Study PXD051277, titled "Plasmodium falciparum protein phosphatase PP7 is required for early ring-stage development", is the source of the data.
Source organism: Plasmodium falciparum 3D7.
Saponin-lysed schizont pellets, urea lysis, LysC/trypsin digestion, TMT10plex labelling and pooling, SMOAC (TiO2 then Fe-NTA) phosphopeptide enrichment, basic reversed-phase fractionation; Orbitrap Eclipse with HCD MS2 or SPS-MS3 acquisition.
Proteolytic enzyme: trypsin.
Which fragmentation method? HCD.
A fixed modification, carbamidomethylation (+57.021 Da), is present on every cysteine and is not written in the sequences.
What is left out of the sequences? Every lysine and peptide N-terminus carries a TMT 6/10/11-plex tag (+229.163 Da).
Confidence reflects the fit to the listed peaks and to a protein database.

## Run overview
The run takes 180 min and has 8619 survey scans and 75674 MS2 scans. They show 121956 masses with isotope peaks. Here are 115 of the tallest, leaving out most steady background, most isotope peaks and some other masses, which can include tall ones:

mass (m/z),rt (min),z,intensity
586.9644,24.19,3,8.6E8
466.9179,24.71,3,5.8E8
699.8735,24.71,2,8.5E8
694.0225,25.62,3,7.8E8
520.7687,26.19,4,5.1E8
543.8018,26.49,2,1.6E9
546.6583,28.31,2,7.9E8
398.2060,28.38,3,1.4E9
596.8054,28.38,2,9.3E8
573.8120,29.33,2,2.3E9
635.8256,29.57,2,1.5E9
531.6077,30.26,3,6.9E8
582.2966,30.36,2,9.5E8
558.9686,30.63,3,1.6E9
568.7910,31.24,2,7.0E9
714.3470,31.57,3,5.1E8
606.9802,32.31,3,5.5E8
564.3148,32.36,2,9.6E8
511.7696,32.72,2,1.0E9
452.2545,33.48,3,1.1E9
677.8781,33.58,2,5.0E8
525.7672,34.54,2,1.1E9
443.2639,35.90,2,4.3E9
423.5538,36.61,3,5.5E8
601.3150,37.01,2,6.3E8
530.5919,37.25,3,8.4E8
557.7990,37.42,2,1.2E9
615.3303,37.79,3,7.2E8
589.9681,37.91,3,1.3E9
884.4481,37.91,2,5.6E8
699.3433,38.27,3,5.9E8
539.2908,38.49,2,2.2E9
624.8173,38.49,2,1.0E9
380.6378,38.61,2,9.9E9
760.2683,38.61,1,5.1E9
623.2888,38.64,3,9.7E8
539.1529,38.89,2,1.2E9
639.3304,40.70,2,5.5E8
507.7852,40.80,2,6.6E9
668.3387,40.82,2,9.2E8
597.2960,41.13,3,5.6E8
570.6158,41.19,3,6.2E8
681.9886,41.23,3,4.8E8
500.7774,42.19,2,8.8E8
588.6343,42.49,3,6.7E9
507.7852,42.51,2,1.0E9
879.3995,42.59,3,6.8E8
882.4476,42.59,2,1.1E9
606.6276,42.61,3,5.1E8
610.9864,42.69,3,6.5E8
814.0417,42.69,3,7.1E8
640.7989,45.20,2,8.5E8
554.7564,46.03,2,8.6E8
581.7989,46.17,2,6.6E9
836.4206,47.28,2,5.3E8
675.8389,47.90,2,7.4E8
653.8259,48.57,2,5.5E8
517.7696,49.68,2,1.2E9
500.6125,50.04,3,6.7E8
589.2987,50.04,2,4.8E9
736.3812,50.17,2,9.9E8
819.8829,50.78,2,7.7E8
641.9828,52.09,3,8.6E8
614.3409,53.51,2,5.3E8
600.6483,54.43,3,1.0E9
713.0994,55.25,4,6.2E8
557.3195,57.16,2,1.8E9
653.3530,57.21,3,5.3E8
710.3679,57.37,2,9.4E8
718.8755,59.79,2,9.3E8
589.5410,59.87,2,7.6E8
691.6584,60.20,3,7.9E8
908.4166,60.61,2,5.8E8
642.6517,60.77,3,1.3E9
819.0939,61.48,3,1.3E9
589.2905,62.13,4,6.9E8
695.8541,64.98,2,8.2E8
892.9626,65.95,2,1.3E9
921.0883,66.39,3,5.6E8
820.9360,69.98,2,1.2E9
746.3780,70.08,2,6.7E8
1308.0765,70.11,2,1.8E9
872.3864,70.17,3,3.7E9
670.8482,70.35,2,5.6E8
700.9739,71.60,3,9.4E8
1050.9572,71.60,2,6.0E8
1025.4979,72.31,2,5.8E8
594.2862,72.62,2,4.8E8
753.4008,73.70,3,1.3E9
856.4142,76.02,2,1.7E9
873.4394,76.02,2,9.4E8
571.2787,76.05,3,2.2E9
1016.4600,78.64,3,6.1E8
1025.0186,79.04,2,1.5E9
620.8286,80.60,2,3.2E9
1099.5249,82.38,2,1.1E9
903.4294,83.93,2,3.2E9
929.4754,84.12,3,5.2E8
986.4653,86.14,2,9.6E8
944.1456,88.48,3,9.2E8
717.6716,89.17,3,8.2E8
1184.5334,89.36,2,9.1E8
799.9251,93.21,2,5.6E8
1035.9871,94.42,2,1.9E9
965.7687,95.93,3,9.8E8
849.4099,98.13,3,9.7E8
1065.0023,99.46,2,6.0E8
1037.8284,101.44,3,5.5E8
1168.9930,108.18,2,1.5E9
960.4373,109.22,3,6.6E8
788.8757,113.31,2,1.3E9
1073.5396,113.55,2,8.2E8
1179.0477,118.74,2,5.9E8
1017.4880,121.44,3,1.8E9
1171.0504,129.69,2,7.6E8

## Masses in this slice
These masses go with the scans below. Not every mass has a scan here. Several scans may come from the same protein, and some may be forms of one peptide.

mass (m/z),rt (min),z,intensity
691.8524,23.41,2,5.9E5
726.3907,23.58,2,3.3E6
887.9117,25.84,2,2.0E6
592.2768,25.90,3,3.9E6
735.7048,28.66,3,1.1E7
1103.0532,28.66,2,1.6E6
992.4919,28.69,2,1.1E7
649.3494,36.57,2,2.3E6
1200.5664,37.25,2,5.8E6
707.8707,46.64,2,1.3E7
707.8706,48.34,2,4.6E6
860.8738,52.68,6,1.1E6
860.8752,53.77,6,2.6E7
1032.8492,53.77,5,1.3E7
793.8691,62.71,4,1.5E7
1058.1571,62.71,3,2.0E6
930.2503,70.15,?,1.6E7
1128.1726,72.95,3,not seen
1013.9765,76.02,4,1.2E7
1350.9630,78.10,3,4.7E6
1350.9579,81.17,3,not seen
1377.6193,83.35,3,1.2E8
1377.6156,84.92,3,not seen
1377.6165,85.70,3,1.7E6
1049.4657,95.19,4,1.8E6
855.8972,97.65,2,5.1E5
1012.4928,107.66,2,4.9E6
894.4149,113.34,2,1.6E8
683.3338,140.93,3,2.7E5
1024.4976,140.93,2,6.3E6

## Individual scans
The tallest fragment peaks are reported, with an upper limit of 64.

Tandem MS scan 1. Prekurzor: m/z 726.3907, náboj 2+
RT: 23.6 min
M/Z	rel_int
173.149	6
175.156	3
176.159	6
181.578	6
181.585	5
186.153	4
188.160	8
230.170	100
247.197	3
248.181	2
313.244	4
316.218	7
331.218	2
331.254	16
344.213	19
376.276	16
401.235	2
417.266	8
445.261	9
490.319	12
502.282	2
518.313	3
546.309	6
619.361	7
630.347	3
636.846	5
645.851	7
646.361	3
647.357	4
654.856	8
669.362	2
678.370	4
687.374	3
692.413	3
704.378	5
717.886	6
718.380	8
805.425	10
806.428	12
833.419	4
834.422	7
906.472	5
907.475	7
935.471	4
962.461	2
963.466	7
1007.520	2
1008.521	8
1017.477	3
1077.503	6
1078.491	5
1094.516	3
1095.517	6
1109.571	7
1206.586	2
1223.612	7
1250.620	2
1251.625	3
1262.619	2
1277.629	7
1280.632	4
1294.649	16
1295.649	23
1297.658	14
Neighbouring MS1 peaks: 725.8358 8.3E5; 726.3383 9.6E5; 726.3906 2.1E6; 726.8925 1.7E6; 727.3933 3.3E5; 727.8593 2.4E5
Identified fragments:
  376.276 y1+ +K
  490.319 y2+ +N
  619.361 y3+ +E
  805.425 y5+ +GE
  906.472 y6+ +T
  1007.520 y7+ +T
  344.213 b1+ +N
  445.261 b2+ +T
  546.309 b3+ +T
  647.357 b4+ +T
  704.378 b5+ +G
  833.419 b6+ +E
  962.461 b7+ +E
  316.218 a1+
  417.266 a2+
  518.313 a3+
  230.170 cleaved tag
Call: NTTTGEENK (99%)
From: Putative amino acid transporter AAT1 (AAT1, C6KTD0)

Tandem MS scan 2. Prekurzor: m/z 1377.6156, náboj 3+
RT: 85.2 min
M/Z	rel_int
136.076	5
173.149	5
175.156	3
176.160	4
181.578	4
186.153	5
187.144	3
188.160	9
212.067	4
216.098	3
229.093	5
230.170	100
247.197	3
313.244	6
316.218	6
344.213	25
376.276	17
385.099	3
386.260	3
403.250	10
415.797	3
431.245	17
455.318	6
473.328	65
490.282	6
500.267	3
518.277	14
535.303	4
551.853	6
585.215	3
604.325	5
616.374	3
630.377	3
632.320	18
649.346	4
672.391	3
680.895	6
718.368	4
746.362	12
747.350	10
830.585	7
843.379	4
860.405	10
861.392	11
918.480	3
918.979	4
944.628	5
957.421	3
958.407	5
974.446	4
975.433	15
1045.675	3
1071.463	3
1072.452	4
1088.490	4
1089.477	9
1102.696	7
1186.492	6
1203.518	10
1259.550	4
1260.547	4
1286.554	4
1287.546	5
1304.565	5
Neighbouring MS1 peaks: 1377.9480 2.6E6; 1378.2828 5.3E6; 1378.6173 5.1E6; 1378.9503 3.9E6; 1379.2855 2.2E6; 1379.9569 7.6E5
Identified fragments:
  376.276 y1+ +K
  473.328 y2+ +P
  830.585 y3+ +K
  415.797 y3++
  944.628 y4+ +N
  1045.675 y5+ +T
  1102.696 y6+ +G
  551.853 y6++
  616.374 y7++ +E
  680.895 y8++ +E
  344.213 b1+ +N
  431.245 b2+ +S
  518.277 b3+ +S
  632.320 b4+ +N
  746.362 b5+ +N
  860.405 b6+ +N
  974.446 b7+ +N
  1088.490 b8+ +N
  455.318 y2-H2O+
  918.480 y12-H3PO4++
  500.267 b3-H2O+
  843.379 b6-NH3+
  957.421 b7-NH3+
  1071.463 b8-NH3+
  1286.554 b10-NH3+
  316.218 a1+
  403.250 a2+
  490.282 a3+
  604.325 a4+
  718.368 a5+
  216.098 internal NT
  229.093 internal NN
  630.377 internal GTNK
  136.076 Y immonium
  230.170 cleaved tag
  918.979 y12-H3PO4++ isotope
Call: NSSNNNNNNTIVDIS(ph)DGDYT(ph)NDEEGTNKPK (50%) or NSSNNNNNNT(ph)IVDISDGDYT(ph)NDEEGTNKPK (25%) or NSSNNNNNNTIVDIS(ph)DGDY(ph)TNDEEGTNKPK (10%) or NSSNNNNNNTIVDISDGDY(ph)T(ph)NDEEGTNKPK (5%)
The site of the modification is ambiguous.
From: Putative amino acid transporter AAT1 (AAT1, C6KTD0)

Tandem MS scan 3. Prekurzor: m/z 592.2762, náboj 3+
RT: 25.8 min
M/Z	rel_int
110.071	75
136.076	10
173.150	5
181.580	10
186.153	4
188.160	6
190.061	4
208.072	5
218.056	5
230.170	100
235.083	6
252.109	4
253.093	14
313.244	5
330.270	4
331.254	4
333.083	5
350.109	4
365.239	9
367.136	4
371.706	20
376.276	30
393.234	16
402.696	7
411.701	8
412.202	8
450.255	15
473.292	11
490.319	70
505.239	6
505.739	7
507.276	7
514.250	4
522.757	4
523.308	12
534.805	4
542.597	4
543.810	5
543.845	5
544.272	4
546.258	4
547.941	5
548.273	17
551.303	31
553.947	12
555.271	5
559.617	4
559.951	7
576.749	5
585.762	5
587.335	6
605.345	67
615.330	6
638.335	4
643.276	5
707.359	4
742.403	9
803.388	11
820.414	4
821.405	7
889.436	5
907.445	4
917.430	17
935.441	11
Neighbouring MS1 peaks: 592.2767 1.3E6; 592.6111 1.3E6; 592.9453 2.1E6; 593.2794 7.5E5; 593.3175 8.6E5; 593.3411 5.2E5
Identified fragments:
  376.276 y1+ +K
  490.319 y2+ +N
  605.345 y3+ +D
  742.403 y4+ +H
  371.706 y4++
  393.234 b1+ +Y
  450.255 b2+ +G
  551.303 b3+ +T
  638.335 b4+ +S
  473.292 y2-NH3+
  587.335 y3-H2O+
  707.359 b5-H3PO4+
  821.405 b6-H3PO4+
  935.441 b7-H3PO4+
  365.239 a1+
  523.308 a3+
  559.617 precursor-H3PO4+++
  252.109 internal NH
  253.093 internal HD
  367.136 internal NHD
  110.071 H immonium
  136.076 Y immonium
  230.170 cleaved tag
  559.951 precursor-H3PO4+++ isotope
Call: YGTSS(ph)NNHDNK (90%) or YGTS(ph)SNNHDNK (5%)
The site of the modification is ambiguous.
From: Putative amino acid transporter AAT1 (AAT1, C6KTD0)

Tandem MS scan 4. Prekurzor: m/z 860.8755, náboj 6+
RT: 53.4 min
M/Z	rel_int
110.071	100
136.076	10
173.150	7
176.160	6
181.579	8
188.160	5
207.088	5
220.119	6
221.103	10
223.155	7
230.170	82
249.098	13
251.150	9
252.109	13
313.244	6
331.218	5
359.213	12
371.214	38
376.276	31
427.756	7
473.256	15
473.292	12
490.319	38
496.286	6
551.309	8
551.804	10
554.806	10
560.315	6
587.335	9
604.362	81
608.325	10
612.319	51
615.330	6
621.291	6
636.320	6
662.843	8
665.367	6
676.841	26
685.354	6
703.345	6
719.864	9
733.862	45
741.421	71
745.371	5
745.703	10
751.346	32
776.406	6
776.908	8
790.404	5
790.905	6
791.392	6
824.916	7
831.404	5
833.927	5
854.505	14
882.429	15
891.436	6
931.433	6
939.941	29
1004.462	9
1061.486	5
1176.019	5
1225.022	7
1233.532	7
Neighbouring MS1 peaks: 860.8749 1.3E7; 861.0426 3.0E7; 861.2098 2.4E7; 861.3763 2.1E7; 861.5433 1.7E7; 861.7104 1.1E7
Identified fragments:
  376.276 y1+ +K
  490.319 y2+ +N
  604.362 y3+ +N
  741.421 y4+ +H
  371.214 y4++
  854.505 y5+ +I
  427.756 y5++
  496.286 y6++ +H
  560.315 y7++ +Q
  359.213 b1+ +E
  473.256 b2+ +N
  636.320 b3+ +Y
  751.346 b4+ +D
  554.806 b5++ +K
  612.319 b6++ +D
  676.841 b7++ +E
  733.862 b8++ +N
  790.404 b9++ +I
  473.292 y2-NH3+
  587.335 y3-NH3+
  551.804 y7-NH3++
  824.916 b10-H3PO4++
  882.429 b11-H3PO4++
  939.941 b12-H3PO4++
  1004.462 b13-H3PO4++
  1061.486 b14-H3PO4++
  1176.019 b16-H3PO4++
  1233.532 b17-H3PO4++
  331.218 a1+
  608.325 a3+
  223.155 internal HI-CO
  251.150 internal HI
  252.109 internal HN
  703.345 internal DKDD
  110.071 H immonium
  136.076 Y immonium
  230.170 cleaved tag
  790.905 b9++ isotope
Call: ENYDKDENIS(ph)DDENNDDQHNNS(ph)DKDDDQHIHNNK (99%)
From: WD repeat-containing protein (PF3D7_0725300, Q8IBJ8)

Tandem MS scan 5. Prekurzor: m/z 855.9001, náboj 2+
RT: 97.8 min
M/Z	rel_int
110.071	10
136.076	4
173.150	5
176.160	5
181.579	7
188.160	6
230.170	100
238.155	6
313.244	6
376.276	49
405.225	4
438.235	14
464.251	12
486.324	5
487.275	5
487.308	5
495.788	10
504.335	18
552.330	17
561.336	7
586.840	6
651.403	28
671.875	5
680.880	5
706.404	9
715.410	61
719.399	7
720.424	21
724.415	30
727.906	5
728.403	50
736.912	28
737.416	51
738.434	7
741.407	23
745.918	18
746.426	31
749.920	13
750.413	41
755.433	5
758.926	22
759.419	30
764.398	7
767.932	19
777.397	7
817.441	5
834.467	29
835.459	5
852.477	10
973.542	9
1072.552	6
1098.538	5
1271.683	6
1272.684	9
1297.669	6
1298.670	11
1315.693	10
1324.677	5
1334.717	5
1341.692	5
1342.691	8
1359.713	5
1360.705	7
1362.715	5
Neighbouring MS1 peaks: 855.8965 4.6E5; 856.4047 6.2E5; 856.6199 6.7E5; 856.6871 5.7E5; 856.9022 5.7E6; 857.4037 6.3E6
Identified fragments: nothing assigned
Call: no confident match

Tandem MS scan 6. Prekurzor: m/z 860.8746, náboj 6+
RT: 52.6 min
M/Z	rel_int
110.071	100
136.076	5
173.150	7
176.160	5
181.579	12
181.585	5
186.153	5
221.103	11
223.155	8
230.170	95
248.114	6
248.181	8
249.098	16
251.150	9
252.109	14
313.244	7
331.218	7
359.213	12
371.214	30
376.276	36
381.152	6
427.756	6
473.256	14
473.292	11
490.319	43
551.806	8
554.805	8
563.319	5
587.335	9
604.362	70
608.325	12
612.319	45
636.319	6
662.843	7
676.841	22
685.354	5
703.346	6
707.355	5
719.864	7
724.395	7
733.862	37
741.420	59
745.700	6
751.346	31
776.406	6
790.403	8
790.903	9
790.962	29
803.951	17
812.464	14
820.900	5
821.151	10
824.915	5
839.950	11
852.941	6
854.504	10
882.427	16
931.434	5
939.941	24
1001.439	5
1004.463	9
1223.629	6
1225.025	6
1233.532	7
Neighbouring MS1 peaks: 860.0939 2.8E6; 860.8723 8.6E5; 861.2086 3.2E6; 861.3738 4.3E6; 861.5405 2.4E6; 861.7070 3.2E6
The same precursor as scan 4. Shared peaks include that scan's b9++, y1+, y2+, y3+, y4+, y4++, y5+ and y5++.
Identified fragments:
  376.276 y1+ +K
  490.319 y2+ +N
  604.362 y3+ +N
  741.420 y4+ +H
  371.214 y4++
  854.504 y5+ +I
  427.756 y5++
  359.213 b1+ +E
  473.256 b2+ +N
  636.319 b3+ +Y
  751.346 b4+ +D
  554.805 b5++ +K
  1223.629 b6+ +D
  612.319 b6++
  676.841 b7++ +E
  733.862 b8++ +N
  790.403 b9++ +I
  473.292 y2-NH3+
  587.335 y3-NH3+
  724.395 y4-NH3+
  551.806 y7-NH3++
  824.915 b10-H3PO4++
  882.427 b11-H3PO4++
  939.941 b12-H3PO4++
  1004.463 b13-H3PO4++
  1233.532 b17-H3PO4++
  331.218 a1+
  608.325 a3+
  223.155 internal HI-CO
  251.150 internal HI
  252.109 internal HN
  381.152 internal DQH
  703.346 internal DKDD
  110.071 H immonium
  136.076 Y immonium
  230.170 cleaved tag
  790.903 b9++ isotope
Call: ENYDKDENIS(ph)DDENNDDQHNNS(ph)DKDDDQHIHNNK (99%)
From: WD repeat-containing protein (PF3D7_0725300, Q8IBJ8)

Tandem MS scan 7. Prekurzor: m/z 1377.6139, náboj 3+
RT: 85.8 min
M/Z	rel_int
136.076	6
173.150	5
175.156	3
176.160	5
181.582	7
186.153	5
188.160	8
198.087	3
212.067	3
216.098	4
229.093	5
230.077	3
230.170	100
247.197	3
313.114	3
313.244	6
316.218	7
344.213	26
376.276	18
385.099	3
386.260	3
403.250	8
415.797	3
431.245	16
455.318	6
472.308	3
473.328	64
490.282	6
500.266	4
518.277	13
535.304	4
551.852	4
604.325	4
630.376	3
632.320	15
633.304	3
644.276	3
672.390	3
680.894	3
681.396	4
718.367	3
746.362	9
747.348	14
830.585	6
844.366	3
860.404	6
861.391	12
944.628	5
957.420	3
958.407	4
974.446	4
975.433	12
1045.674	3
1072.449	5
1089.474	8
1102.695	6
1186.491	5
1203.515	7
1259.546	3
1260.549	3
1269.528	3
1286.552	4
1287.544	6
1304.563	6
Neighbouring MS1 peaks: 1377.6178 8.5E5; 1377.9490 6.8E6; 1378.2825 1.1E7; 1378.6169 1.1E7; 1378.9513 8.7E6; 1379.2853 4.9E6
Identified fragments:
  376.276 y1+ +K
  473.328 y2+ +P
  830.585 y3+ +K
  415.797 y3++
  944.628 y4+ +N
  1045.674 y5+ +T
  1102.695 y6+ +G
  551.852 y6++
  680.894 y8++ +EE
  344.213 b1+ +N
  431.245 b2+ +S
  518.277 b3+ +S
  632.320 b4+ +N
  746.362 b5+ +N
  860.404 b6+ +N
  974.446 b7+ +N
  455.318 y2-H2O+
  500.266 b3-H2O+
  957.420 b7-NH3+
  1286.552 b10-NH3+
  316.218 a1+
  403.250 a2+
  490.282 a3+
  604.325 a4+
  718.367 a5+
  198.087 internal NT-H2O
  216.098 internal NT
  229.093 internal NN
  230.077 internal ND
  472.308 internal NK
  630.376 internal GTNK
  136.076 Y immonium
  230.170 cleaved tag
  681.396 y8++ isotope
  1287.544 b10-NH3+ isotope
Call: NSSNNNNNNTIVDIS(ph)DGDY(ph)TNDEEGTNKPK (30%) or NSSNNNNNNTIVDISDGDY(ph)T(ph)NDEEGTNKPK (20%) or NSSNNNNNNTIVDIS(ph)DGDYT(ph)NDEEGTNKPK (15%) or NSSNNNNNNT(ph)IVDIS(ph)DGDYTNDEEGTNKPK (10%)
The site of the modification is ambiguous.
From: Putative amino acid transporter AAT1 (AAT1, C6KTD0), if the peptide is right

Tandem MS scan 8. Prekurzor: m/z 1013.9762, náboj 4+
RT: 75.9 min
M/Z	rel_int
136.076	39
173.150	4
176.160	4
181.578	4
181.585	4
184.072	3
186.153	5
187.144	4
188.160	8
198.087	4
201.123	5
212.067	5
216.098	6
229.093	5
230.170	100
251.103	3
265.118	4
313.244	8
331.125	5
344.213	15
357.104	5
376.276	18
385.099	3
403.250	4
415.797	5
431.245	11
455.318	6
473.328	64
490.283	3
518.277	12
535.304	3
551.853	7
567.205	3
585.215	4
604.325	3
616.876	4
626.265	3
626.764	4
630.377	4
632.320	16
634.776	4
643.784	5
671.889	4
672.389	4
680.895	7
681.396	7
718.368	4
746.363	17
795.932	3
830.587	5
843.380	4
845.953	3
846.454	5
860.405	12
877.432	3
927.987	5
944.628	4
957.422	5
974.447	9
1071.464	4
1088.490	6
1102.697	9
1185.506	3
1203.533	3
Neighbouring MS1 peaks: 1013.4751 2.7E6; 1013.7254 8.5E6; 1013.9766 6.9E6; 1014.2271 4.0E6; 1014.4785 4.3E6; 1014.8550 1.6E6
Identified fragments:
  376.276 y1+ +K
  473.328 y2+ +P
  830.587 y3+ +K
  415.797 y3++
  944.628 y4+ +N
  1102.697 y6+ +GT
  551.853 y6++
  680.895 y8++ +EE
  845.953 y11++ +TND
  344.213 b1+ +N
  431.245 b2+ +S
  518.277 b3+ +S
  632.320 b4+ +N
  746.363 b5+ +N
  860.405 b6+ +N
  974.447 b7+ +N
  1088.490 b8+ +N
  455.318 y2-H2O+
  671.889 y8-H2O++
  843.380 b6-NH3+
  957.422 b7-NH3+
  1071.464 b8-NH3+
  1185.506 b9-NH3+
  403.250 a2+
  490.283 a3+
  604.325 a4+
  718.368 a5+
  198.087 internal TN-H2O
  201.123 internal IS
  216.098 internal TN
  229.093 internal NN
  265.118 internal YT
  331.125 internal TND
  630.377 internal GTNK
  136.076 Y immonium
  230.170 cleaved tag
  672.389 y8-H2O++ isotope
  681.396 y8++ isotope
  846.454 y11++ isotope
Call: NSSNNNNNNT(ph)IVDISDGDYTNDEEGTNKPK isolated at M+2 (50%) or NSSNNNNNNTIVDIS(ph)DGDYTNDEEGTNKPK isolated at M+2 (25%) or NSSNNNNNNTIVDISDGDY(ph)TNDEEGTNKPK isolated at M+2 (20%)
The site of the modification is ambiguous.
From: Putative amino acid transporter AAT1 (AAT1, C6KTD0)

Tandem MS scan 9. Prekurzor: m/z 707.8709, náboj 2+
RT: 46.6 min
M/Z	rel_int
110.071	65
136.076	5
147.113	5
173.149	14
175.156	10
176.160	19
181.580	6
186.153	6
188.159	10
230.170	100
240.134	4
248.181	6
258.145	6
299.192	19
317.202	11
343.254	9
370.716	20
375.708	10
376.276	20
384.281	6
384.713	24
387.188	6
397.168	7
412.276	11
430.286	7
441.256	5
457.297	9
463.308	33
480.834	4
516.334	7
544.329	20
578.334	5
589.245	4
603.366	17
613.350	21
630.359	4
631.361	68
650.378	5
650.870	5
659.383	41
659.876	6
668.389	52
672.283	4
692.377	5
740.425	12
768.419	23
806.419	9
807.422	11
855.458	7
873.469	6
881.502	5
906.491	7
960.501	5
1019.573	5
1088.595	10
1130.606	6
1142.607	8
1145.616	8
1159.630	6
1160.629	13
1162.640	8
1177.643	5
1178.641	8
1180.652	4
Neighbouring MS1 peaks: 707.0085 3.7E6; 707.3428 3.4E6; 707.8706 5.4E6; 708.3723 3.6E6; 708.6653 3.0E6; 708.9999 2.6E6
Identified fragments:
  376.276 y1+ +K
  463.308 y2+ +S
  578.334 y3+ +D
  692.377 y4+ +N
  806.419 y5+ +N
  397.168 b1+ +S(ph)
  412.276 b2-H3PO4+
  230.170 cleaved tag
Call: S(ph)LVNNDSK (90%)
From: Putative amino acid transporter AAT1 (AAT1, C6KTD0)

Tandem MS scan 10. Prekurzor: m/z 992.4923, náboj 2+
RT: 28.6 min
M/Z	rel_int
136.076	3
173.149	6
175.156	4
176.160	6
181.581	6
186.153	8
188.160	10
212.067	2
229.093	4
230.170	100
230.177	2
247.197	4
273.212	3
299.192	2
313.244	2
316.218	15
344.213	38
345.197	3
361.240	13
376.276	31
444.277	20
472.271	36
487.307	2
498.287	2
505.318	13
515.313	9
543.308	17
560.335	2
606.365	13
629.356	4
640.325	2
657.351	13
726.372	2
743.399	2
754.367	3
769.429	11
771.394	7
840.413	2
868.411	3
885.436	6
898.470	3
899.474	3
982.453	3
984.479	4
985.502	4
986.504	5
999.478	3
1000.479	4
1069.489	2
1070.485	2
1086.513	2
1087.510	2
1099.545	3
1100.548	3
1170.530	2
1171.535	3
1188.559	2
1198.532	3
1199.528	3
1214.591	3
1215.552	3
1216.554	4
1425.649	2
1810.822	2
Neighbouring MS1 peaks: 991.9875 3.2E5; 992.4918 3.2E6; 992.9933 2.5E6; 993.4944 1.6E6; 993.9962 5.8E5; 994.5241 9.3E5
Identified fragments:
  376.276 y1+ +K
  505.318 y2+ +E
  606.365 y3+ +T
  769.429 y4+ +Y
  898.470 y5+ +E
  985.502 y6+ +S
  1099.545 y7+ +N
  344.213 b1+ +N
  472.271 b2+ +Q
  543.308 b3+ +A
  657.351 b4+ +N
  771.394 b5+ +N
  885.436 b6+ +N
  999.478 b7+ +N
  1086.513 b8+ +S
  1215.552 b9+ +E
  487.307 y2-H2O+
  640.325 b4-NH3+
  754.367 b5-NH3+
  868.411 b6-NH3+
  982.453 b7-NH3+
  1069.489 b8-NH3+
  1198.532 b9-NH3+
  316.218 a1+
  444.277 a2+
  515.313 a3+
  629.356 a4+
  743.399 a5+
  229.093 internal NN
  136.076 Y immonium
  230.170 cleaved tag
  899.474 y5+ isotope
  986.504 y6+ isotope
  1070.485 b8-NH3+ isotope
  1087.510 b8+ isotope
  1100.548 y7+ isotope
  1199.528 b9-NH3+ isotope
Call: NQANNNNSEYTEK (99%)
From: RRM domain-containing protein (PF3D7_1317300, A0A5K1K8R1)

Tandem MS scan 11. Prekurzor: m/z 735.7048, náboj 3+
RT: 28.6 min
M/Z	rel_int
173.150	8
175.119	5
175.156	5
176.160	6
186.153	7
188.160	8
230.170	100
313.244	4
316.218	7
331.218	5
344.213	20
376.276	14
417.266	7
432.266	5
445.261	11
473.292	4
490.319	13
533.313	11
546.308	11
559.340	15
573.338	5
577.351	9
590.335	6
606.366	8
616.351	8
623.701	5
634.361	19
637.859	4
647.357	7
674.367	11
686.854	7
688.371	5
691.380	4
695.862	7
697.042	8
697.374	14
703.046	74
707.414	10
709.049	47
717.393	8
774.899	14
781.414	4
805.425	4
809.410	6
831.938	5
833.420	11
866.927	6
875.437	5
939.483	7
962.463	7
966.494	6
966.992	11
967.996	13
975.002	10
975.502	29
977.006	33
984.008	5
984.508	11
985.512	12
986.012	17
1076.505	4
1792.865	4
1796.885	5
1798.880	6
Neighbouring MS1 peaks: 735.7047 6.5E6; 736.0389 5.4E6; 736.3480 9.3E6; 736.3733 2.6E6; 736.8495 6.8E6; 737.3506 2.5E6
Against scan 1, this peptide measures about 753.33 Da heavier. Shared peaks include that scan's b1+, b2+, b3+, b4+, b6+, b7+, y1+ and y2+.
Identified fragments:
  376.276 y1+ +K
  490.319 y2+ +N
  686.854 y7++
  344.213 b1+ +N
  445.261 b2+ +T
  546.308 b3+ +T
  647.357 b4+ +T
  833.420 b6+ +GE
  962.463 b7+ +E
  1076.505 b8+ +N
  717.393 b9++ +K
  774.899 b10++ +D
  473.292 y2-NH3+
  559.340 y3-H3PO4+
  674.367 y4-H3PO4+
  573.338 y6-H3PO4++
  637.859 y7-H3PO4++
  781.414 y10-H3PO4++
  831.938 y11-H3PO4++
  809.410 b11-H3PO4++
  316.218 a1+
  417.266 a2+
  805.425 a6+
  703.046 precursor-H3PO4+++
  230.170 cleaved tag
Call: NTTTGEENKDS(ph)NK (99%)
From: Putative amino acid transporter AAT1 (AAT1, C6KTD0)

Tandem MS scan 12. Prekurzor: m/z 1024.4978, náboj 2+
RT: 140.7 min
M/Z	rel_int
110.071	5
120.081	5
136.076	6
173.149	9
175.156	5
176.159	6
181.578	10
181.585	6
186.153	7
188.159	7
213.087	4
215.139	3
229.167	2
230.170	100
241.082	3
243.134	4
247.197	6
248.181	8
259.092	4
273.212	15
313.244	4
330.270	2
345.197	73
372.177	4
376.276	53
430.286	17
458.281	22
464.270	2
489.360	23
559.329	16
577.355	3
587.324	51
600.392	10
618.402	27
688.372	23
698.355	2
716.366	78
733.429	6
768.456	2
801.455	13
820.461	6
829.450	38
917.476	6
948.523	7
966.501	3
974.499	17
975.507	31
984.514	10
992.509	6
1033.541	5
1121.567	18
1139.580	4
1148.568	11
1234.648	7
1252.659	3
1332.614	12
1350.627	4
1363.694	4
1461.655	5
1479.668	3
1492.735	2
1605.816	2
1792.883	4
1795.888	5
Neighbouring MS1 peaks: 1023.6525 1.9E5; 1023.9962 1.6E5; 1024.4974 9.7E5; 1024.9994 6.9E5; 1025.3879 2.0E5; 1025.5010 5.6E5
Identified fragments:
  376.276 y1+ +K
  489.360 y2+ +L
  618.402 y3+ +E
  733.429 y4+ +D
  345.197 b1+ +D
  458.281 b2+ +L
  587.324 b3+ +E
  716.366 b4+ +E
  829.450 b5+ +L
  1033.541 b7+ +FG
  1148.568 b8+ +D
  600.392 y3-H2O+
  917.476 y6-H3PO4+
  974.499 y7-H3PO4+
  1121.567 y8-H3PO4+
  1234.648 y9-H3PO4+
  1363.694 y10-H3PO4+
  1492.735 y11-H3PO4+
  1605.816 y12-H3PO4+
  698.355 b4-H2O+
  430.286 a2+
  559.329 a3+
  688.372 a4+
  801.455 a5+
  975.507 precursor-H3PO4++
  215.139 internal LE-CO
  241.082 internal EE-H2O
  243.134 internal LE
  259.092 internal EE
  372.177 internal LEE
  120.081 F immonium
  230.170 cleaved tag
Call: DLEELFGDS(ph)DELK (99%)
From: Structural maintenance of chromosomes protein 4 (PF3D7_0509100, Q8I413)

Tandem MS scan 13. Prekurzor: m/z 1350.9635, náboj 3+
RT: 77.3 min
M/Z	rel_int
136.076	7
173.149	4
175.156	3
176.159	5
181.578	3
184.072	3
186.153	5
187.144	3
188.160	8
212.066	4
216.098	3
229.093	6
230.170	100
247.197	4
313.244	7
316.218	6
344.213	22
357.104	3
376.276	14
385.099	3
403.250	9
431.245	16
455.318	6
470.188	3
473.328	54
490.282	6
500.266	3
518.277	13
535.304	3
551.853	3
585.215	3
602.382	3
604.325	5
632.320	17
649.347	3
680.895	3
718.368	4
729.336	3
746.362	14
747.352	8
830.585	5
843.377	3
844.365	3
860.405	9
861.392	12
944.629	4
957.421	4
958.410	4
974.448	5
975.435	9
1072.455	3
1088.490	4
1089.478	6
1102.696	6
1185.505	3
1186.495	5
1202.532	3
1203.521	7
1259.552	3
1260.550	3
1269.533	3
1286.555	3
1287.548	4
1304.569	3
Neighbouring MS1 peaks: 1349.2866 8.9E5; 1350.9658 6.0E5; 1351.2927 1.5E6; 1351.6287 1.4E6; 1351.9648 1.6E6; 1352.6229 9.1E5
Identified fragments:
  376.276 y1+ +K
  473.328 y2+ +P
  830.585 y3+ +K
  944.629 y4+ +N
  1102.696 y6+ +GT
  551.853 y6++
  680.895 y8++ +EE
  344.213 b1+ +N
  431.245 b2+ +S
  518.277 b3+ +S
  632.320 b4+ +N
  746.362 b5+ +N
  860.405 b6+ +N
  974.448 b7+ +N
  1088.490 b8+ +N
  1202.532 b9+ +N
  455.318 y2-H2O+
  500.266 b3-H2O+
  729.336 b5-NH3+
  843.377 b6-NH3+
  957.421 b7-NH3+
  1185.505 b9-NH3+
  1286.555 b10-NH3+
  316.218 a1+
  403.250 a2+
  490.282 a3+
  604.325 a4+
  718.368 a5+
  216.098 internal NT
  229.093 internal NN
  136.076 Y immonium
  230.170 cleaved tag
  1287.548 b10-NH3+ isotope
Call: NSSNNNNNNTIVDISDGDY(ph)TNDEEGTNKPK (55%) or NSSNNNNNNTIVDIS(ph)DGDYTNDEEGTNKPK (20%) or NSSNNNNNNTIVDISDGDYT(ph)NDEEGTNKPK (15%) or NSSNNNNNNT(ph)IVDISDGDYTNDEEGTNKPK (5%)
The site of the modification is ambiguous.
From: Putative amino acid transporter AAT1 (AAT1, C6KTD0)

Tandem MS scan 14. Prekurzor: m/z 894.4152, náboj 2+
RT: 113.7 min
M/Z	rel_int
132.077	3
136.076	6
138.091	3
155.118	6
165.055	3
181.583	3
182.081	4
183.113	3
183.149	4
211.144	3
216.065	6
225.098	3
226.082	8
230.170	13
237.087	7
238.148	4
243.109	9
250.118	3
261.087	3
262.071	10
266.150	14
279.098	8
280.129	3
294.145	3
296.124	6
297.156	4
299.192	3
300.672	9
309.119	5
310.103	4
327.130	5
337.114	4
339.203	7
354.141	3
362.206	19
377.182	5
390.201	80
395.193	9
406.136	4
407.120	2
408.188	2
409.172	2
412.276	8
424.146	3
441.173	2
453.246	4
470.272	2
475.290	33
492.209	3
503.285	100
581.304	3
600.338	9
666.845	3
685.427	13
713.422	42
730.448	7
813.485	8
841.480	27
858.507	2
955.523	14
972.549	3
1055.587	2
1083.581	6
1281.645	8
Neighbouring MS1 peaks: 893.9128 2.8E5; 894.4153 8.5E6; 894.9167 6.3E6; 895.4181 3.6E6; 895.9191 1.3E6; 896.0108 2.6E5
Identified fragments:
  182.081 y1+ +Y
  296.124 y2+ +N
  390.201 b1+ +C
  503.285 b2+ +I
  600.338 b3+ +P
  713.422 b4+ +L
  841.480 b5+ +Q
  955.523 b6+ +N
  1083.581 b7+ +Q
  279.098 y2-NH3+
  1281.645 b9-H3PO4+
  362.206 a1+
  475.290 a2+
  685.427 a4+
  813.485 a5+
  1055.587 a7+
  183.149 internal IP-CO
  211.144 internal IP
  243.109 internal QN
  339.203 internal PLQ
  453.246 internal PLQN
  581.304 internal PLQNQ
  136.076 Y immonium
  230.170 cleaved tag
Call: CIPLQNQES(ph)INY (99%)
From: asparagine synthase (glutamine-hydrolyzing) (PF3D7_0309500, O77330)

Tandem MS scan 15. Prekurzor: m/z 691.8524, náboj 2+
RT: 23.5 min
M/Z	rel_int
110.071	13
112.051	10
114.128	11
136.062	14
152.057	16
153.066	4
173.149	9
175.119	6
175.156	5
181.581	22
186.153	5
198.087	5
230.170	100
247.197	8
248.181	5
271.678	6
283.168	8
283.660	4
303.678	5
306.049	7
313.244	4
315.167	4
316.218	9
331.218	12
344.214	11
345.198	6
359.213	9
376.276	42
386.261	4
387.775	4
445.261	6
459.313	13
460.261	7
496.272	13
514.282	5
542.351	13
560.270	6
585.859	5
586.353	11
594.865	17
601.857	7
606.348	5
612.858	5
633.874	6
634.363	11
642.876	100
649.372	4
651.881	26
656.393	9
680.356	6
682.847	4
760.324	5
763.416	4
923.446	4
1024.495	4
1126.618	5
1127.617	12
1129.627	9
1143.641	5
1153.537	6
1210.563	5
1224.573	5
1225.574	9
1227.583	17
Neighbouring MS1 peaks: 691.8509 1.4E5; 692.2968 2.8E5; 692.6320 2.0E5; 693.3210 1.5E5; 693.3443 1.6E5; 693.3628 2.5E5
Identified fragments:
  376.276 y1+ +K
  649.372 y4+ +GSE
  763.416 y5+ +N
  923.446 y6+ +C
  1024.495 y7+ +T
  359.213 b1+ +E
  460.261 b2+ +T
  331.218 a1+
  682.847 precursor-H2O++
  230.170 cleaved tag
Call: ETCNGSEK (90%)
From: Uncharacterized protein (PF3D7_1149400, Q8IHM9)

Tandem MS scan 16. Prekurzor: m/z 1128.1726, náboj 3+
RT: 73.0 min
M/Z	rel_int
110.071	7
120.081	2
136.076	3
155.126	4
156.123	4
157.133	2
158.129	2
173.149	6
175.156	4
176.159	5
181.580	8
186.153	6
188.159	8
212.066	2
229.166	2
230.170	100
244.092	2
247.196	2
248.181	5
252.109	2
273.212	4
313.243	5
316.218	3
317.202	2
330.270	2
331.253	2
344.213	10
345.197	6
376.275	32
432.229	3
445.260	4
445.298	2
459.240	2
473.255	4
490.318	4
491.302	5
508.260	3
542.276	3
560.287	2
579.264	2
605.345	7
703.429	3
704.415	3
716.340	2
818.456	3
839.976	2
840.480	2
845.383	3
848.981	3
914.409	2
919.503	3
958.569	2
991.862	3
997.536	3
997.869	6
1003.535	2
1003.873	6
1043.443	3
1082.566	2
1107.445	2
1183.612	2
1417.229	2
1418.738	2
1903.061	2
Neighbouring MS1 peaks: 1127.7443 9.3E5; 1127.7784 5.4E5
Identified fragments:
  376.275 y1+ +K
  491.302 y2+ +D
  605.345 y3+ +N
  704.415 y4+ +V
  818.456 y5+ +N
  919.503 y6+ +T
  1082.566 y7+ +Y
  1183.612 y8+ +T
  344.213 b1+ +N
  473.255 b2+ +E
  560.287 b3+ +S
  542.276 b3-H2O+
  316.218 a1+
  445.260 a2+
  136.076 Y immonium
  230.170 cleaved tag
Call: NESS(ph)KS(ph)S(ph)KNT(ph)ETYTNVNDK (45%) or NES(ph)S(ph)KS(ph)S(ph)KNTETYTNVNDK (15%) or NES(ph)S(ph)KSS(ph)KNT(ph)ETYTNVNDK (10%) or NES(ph)S(ph)KS(ph)SKNT(ph)ETYTNVNDK (5%)
The site of the modification is ambiguous.
From: Putative amino acid transporter AAT1 (AAT1, C6KTD0), if the peptide is right

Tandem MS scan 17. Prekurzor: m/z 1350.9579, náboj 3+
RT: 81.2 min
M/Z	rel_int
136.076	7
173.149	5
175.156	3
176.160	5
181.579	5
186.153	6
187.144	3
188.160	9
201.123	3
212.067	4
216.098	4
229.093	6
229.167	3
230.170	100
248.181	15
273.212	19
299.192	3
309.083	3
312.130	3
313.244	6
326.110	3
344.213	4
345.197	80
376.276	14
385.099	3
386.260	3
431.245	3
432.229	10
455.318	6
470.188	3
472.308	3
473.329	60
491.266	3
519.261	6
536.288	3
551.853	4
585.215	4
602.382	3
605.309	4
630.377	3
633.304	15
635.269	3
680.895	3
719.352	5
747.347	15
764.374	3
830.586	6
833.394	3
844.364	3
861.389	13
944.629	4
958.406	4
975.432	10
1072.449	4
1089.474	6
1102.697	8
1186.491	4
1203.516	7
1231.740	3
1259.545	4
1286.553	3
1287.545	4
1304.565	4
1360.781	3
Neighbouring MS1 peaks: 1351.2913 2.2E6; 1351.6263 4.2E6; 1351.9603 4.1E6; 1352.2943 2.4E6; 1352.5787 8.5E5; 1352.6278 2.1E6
Identified fragments:
  376.276 y1+ +K
  473.329 y2+ +P
  830.586 y3+ +K
  944.629 y4+ +N
  1102.697 y6+ +GT
  551.853 y6++
  1231.740 y7+ +E
  1360.781 y8+ +E
  680.895 y8++
  344.213 b1+ +N
  431.245 b2+ +S
  455.318 y2-H2O+
  1286.553 b10-NH3+
  630.377 internal GTNK
  136.076 Y immonium
  230.170 cleaved tag
  1287.545 b10-NH3+ isotope
Call: NSSNNNNNNTIVDIS(ph)DGDYTNDEEGTNKPK (40%) or NSSNNNNNNTIVDISDGDYT(ph)NDEEGTNKPK (20%) or NSS(ph)NNNNNNTIVDISDGDYTNDEEGTNKPK (10%) or NSSNNNNNNT(ph)IVDISDGDYTNDEEGTNKPK (10%)
The site of the modification is ambiguous.
From: Putative amino acid transporter AAT1 (AAT1, C6KTD0), if the peptide is right

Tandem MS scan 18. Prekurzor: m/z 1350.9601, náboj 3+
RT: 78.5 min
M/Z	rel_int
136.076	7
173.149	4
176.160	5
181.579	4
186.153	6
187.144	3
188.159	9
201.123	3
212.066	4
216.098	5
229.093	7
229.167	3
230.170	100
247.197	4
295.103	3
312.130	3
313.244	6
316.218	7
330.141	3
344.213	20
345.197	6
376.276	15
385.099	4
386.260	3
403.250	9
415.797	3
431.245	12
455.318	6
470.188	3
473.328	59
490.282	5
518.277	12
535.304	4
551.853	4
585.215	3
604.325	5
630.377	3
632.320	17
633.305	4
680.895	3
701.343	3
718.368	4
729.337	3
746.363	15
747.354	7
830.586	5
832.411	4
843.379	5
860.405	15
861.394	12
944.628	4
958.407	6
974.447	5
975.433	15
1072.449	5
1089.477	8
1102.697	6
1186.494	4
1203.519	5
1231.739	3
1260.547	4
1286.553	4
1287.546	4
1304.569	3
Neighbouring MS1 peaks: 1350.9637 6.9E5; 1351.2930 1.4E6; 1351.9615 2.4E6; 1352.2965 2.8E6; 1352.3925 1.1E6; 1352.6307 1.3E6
Identified fragments:
  376.276 y1+ +K
  473.328 y2+ +P
  830.586 y3+ +K
  415.797 y3++
  944.628 y4+ +N
  1102.697 y6+ +GT
  551.853 y6++
  1231.739 y7+ +E
  680.895 y8++ +E
  344.213 b1+ +N
  431.245 b2+ +S
  518.277 b3+ +S
  632.320 b4+ +N
  746.363 b5+ +N
  860.405 b6+ +N
  974.447 b7+ +N
  455.318 y2-H2O+
  729.337 b5-NH3+
  843.379 b6-NH3+
  1286.553 b10-NH3+
  316.218 a1+
  403.250 a2+
  490.282 a3+
  604.325 a4+
  718.368 a5+
  832.411 a6+
  216.098 internal NT
  229.093 internal NN
  312.130 internal NNT-H2O
  330.141 internal NNT
  630.377 internal GTNK
  136.076 Y immonium
  230.170 cleaved tag
  1287.546 b10-NH3+ isotope
Call: NSSNNNNNNTIVDIS(ph)DGDYTNDEEGTNKPK (35%) or NSSNNNNNNTIVDISDGDY(ph)TNDEEGTNKPK (25%) or NSSNNNNNNTIVDISDGDYT(ph)NDEEGTNKPK (20%) or NSSNNNNNNT(ph)IVDISDGDYTNDEEGTNKPK (10%)
The site of the modification is ambiguous.
From: Putative amino acid transporter AAT1 (AAT1, C6KTD0)

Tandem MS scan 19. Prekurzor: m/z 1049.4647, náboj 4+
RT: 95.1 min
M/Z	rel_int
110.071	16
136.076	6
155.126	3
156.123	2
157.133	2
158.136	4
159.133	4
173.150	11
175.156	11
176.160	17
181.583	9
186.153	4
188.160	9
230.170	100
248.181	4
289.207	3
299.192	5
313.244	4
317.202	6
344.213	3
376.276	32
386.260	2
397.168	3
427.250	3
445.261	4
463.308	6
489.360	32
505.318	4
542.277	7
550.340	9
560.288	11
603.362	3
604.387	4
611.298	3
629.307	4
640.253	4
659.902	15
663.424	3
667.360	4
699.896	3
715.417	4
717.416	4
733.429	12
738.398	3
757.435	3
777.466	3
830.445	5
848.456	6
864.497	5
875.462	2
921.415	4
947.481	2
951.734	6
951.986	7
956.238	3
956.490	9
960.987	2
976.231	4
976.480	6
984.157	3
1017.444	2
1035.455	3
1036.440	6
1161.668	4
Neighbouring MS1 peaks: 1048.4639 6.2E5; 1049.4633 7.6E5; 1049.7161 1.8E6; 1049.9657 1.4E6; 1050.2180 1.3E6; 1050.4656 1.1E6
Identified fragments: nothing assigned
Call: unassigned

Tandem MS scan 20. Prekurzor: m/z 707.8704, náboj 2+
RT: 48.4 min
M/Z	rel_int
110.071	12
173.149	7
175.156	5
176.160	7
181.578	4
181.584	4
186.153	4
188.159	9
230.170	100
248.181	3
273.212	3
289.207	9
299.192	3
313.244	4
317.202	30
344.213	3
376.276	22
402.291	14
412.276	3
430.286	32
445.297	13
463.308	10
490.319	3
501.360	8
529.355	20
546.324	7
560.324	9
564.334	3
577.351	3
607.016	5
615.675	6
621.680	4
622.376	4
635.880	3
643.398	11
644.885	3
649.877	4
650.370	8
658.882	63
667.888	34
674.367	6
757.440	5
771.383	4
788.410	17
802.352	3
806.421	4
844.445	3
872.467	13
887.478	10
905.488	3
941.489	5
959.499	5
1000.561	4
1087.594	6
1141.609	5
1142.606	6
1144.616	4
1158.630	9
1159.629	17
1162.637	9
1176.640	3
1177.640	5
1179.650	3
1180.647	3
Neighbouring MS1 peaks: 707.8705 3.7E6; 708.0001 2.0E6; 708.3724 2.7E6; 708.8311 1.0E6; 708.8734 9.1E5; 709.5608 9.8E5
Identified fragments:
  376.276 y1+ +K
  317.202 b1+ +S
  430.286 b2+ +L
  529.355 b3+ +V
  643.398 b4+ +N
  757.440 b5+ +N
  872.467 b6+ +D
  445.297 y2-H3PO4+
  560.324 y3-H3PO4+
  674.367 y4-H3PO4+
  788.410 y5-H3PO4+
  887.478 y6-H3PO4+
  1000.561 y7-H3PO4+
  412.276 b2-H2O+
  941.489 b7-H3PO4+
  289.207 a1+
  402.291 a2+
  501.360 a3+
  658.882 precursor-H3PO4++
  230.170 cleaved tag
Call: SLVNNDS(ph)K (99%)
From: Putative amino acid transporter AAT1 (AAT1, C6KTD0)

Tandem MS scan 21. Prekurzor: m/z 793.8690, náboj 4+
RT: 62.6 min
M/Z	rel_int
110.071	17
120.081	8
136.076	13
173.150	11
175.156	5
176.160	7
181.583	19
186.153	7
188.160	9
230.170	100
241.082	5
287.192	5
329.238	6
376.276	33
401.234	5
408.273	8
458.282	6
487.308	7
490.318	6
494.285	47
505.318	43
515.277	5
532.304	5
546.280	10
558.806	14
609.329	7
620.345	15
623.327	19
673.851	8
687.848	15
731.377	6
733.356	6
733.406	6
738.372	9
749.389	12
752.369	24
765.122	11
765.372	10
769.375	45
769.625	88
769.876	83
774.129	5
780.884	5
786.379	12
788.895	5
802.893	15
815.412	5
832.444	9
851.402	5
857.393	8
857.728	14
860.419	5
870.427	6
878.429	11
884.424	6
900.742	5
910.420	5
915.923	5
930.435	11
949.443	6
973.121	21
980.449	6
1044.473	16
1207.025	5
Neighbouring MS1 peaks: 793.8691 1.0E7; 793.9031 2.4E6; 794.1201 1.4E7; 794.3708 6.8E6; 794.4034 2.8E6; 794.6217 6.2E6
Identified fragments:
  376.276 y1+ +K
  505.318 y2+ +E
  620.345 y3+ +D
  749.389 y4+ +E
  878.429 y5+ +E
  546.280 y7++ +GR
  287.192 b1+ +G
  401.234 b2+ +N
  515.277 b3+ +N
  494.285 b5++ +KD
  558.806 b6++ +E
  623.327 b7++ +E
  687.848 b8++ +E
  752.369 b9++ +E
  802.893 b10++ +T
  884.424 b11++ +Y
  487.308 y2-H2O+
  731.377 y4-H2O+
  860.419 y5-H2O+
  786.379 y11-H3PO4++
  1044.473 y15-H3PO4++
  949.443 b12-NH3++
  769.375 precursor-H3PO4++++
  120.081 F immonium
  136.076 Y immonium
  230.170 cleaved tag
  769.625 precursor-H3PO4++++ isotope
  769.876 precursor-H3PO4++++ 2nd isotope
Call: GNNKDEEEETYFS(ph)GREEDEK (98%)
From: Structural maintenance of chromosomes protein 4 (PF3D7_0509100, Q8I413)

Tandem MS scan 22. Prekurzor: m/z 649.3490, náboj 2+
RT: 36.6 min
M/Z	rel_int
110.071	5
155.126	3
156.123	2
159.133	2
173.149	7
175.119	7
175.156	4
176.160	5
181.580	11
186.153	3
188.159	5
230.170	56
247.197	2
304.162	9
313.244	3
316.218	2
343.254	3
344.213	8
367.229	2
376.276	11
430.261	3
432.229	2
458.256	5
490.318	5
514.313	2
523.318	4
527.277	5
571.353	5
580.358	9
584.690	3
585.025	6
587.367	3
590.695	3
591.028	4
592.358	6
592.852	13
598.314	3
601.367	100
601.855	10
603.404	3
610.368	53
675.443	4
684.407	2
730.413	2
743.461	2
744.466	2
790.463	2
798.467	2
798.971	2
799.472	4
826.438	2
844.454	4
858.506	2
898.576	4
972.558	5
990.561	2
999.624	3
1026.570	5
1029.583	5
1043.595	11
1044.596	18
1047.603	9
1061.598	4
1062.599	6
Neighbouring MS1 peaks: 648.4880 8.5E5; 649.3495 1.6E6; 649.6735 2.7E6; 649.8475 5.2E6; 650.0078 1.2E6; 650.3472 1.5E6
Identified fragments: nothing assigned
Call: not identified

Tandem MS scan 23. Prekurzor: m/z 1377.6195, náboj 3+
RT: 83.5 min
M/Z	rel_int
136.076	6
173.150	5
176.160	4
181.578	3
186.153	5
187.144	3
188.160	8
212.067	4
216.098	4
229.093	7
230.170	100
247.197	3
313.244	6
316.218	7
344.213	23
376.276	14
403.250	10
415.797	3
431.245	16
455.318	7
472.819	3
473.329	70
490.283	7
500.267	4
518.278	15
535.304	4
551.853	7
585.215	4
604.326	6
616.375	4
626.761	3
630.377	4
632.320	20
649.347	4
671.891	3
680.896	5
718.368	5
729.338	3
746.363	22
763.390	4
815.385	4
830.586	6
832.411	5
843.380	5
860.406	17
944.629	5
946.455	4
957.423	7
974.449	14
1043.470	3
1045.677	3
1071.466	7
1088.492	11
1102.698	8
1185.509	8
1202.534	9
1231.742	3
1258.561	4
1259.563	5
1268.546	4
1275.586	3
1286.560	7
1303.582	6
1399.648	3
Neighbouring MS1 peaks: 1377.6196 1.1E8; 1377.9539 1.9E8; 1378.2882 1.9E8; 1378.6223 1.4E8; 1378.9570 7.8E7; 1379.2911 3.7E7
Identified fragments:
  376.276 y1+ +K
  473.329 y2+ +P
  830.586 y3+ +K
  415.797 y3++
  944.629 y4+ +N
  472.819 y4++
  1045.677 y5+ +T
  1102.698 y6+ +G
  551.853 y6++
  1231.742 y7+ +E
  616.375 y7++
  680.896 y8++ +E
  344.213 b1+ +N
  431.245 b2+ +S
  518.278 b3+ +S
  632.320 b4+ +N
  746.363 b5+ +N
  860.406 b6+ +N
  974.449 b7+ +N
  1088.492 b8+ +N
  1202.534 b9+ +N
  1303.582 b10+ +T
  455.318 y2-H2O+
  671.891 y8-H2O++
  1259.563 y18-H3PO4++
  500.267 b3-H2O+
  729.338 b5-NH3+
  843.380 b6-NH3+
  957.423 b7-NH3+
  1071.466 b8-NH3+
  1185.509 b9-NH3+
  1286.560 b10-NH3+
  1399.648 b11-NH3+
  316.218 a1+
  403.250 a2+
  490.283 a3+
  604.326 a4+
  718.368 a5+
  832.411 a6+
  946.455 a7+
  1275.586 a10+
  216.098 internal NT
  229.093 internal NN
  630.377 internal GTNK
  136.076 Y immonium
  230.170 cleaved tag
Call: NSSNNNNNNTIVDIS(ph)DGDY(ph)TNDEEGTNKPK (45%) or NSSNNNNNNTIVDISDGDY(ph)T(ph)NDEEGTNKPK (30%) or NSSNNNNNNTIVDIS(ph)DGDYT(ph)NDEEGTNKPK (25%)
The site of the modification is ambiguous.
From: Putative amino acid transporter AAT1 (AAT1, C6KTD0)

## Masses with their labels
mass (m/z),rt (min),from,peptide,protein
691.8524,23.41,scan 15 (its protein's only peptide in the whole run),ETCNGSEK,Uncharacterized protein (Q8IHM9) (rests on one peptide)
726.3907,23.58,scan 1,NTTTGEENK,AAT1
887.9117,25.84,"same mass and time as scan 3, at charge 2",YGTSS(ph)NNHDNK (site uncertain),AAT1
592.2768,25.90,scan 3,YGTSS(ph)NNHDNK (site uncertain),AAT1
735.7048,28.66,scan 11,NTTTGEENKDS(ph)NK,AAT1
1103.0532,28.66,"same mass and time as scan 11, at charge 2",NTTTGEENKDS(ph)NK,AAT1
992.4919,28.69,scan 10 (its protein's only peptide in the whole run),NQANNNNSEYTEK,RRM domain-containing protein (A0A5K1K8R1) (rests on one peptide)
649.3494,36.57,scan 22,unassigned,-
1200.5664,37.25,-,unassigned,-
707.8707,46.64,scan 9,S(ph)LVNNDSK,AAT1
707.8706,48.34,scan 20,SLVNNDS(ph)K,AAT1
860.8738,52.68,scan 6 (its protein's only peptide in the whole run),ENYDKDENIS(ph)DDENNDDQHNNS(ph)DKDDDQHIHNNK,WD repeat-containing protein (Q8IBJ8) (rests on one peptide)
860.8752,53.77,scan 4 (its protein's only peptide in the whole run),ENYDKDENIS(ph)DDENNDDQHNNS(ph)DKDDDQHIHNNK,WD repeat-containing protein (Q8IBJ8) (rests on one peptide)
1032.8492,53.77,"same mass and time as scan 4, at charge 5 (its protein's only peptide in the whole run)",ENYDKDENIS(ph)DDENNDDQHNNS(ph)DKDDDQHIHNNK,WD repeat-containing protein (Q8IBJ8) (rests on one peptide)
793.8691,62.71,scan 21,GNNKDEEEETYFS(ph)GREEDEK,Structural maintenance of chromosomes protein 4 (Q8I413)
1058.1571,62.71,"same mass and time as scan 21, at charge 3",GNNKDEEEETYFS(ph)GREEDEK,Structural maintenance of chromosomes protein 4 (Q8I413)
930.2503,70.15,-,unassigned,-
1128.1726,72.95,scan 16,NESS(ph)KS(ph)S(ph)KNT(ph)ETYTNVNDK (only a guess),"AAT1, if the peptide is right"
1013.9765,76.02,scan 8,NSSNNNNNNT(ph)IVDISDGDYTNDEEGTNKPK isolated at M+2 (site uncertain),AAT1
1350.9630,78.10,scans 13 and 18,NSSNNNNNNTIVDISDGDY(ph)TNDEEGTNKPK (site uncertain),AAT1
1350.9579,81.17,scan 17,NSSNNNNNNTIVDIS(ph)DGDYTNDEEGTNKPK (only a guess),"AAT1, if the peptide is right"
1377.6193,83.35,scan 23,NSSNNNNNNTIVDIS(ph)DGDY(ph)TNDEEGTNKPK (site uncertain),AAT1
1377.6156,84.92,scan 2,NSSNNNNNNTIVDIS(ph)DGDYT(ph)NDEEGTNKPK (site uncertain),AAT1
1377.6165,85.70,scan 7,NSSNNNNNNTIVDIS(ph)DGDY(ph)TNDEEGTNKPK (only a guess),"AAT1, if the peptide is right"
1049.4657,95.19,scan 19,unassigned,-
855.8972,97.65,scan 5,unassigned,-
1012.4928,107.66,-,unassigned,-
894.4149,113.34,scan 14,CIPLQNQES(ph)INY,asparagine synthase (glutamine-hydrolyzing) (O77330)
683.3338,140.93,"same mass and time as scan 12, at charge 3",DLEELFGDS(ph)DELK,Structural maintenance of chromosomes protein 4 (Q8I413)
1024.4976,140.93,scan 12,DLEELFGDS(ph)DELK,Structural maintenance of chromosomes protein 4 (Q8I413)

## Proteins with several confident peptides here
- Scans 1, 2, 3, 8, 9, 11, 13, 18, 20 and 23: 5 peptides of Putative amino acid transporter AAT1 (AAT1, C6KTD0). These scans cover residues 5-15, 30-50 and 126-155 of its 606 residues. Scans 7, 16 and 17 may belong here too.
- Scans 12 and 21: 2 peptides of Structural maintenance of chromosomes protein 4 (PF3D7_0509100, Q8I413). These scans cover residues 225-244 and 1424-1436 of its 1708 residues.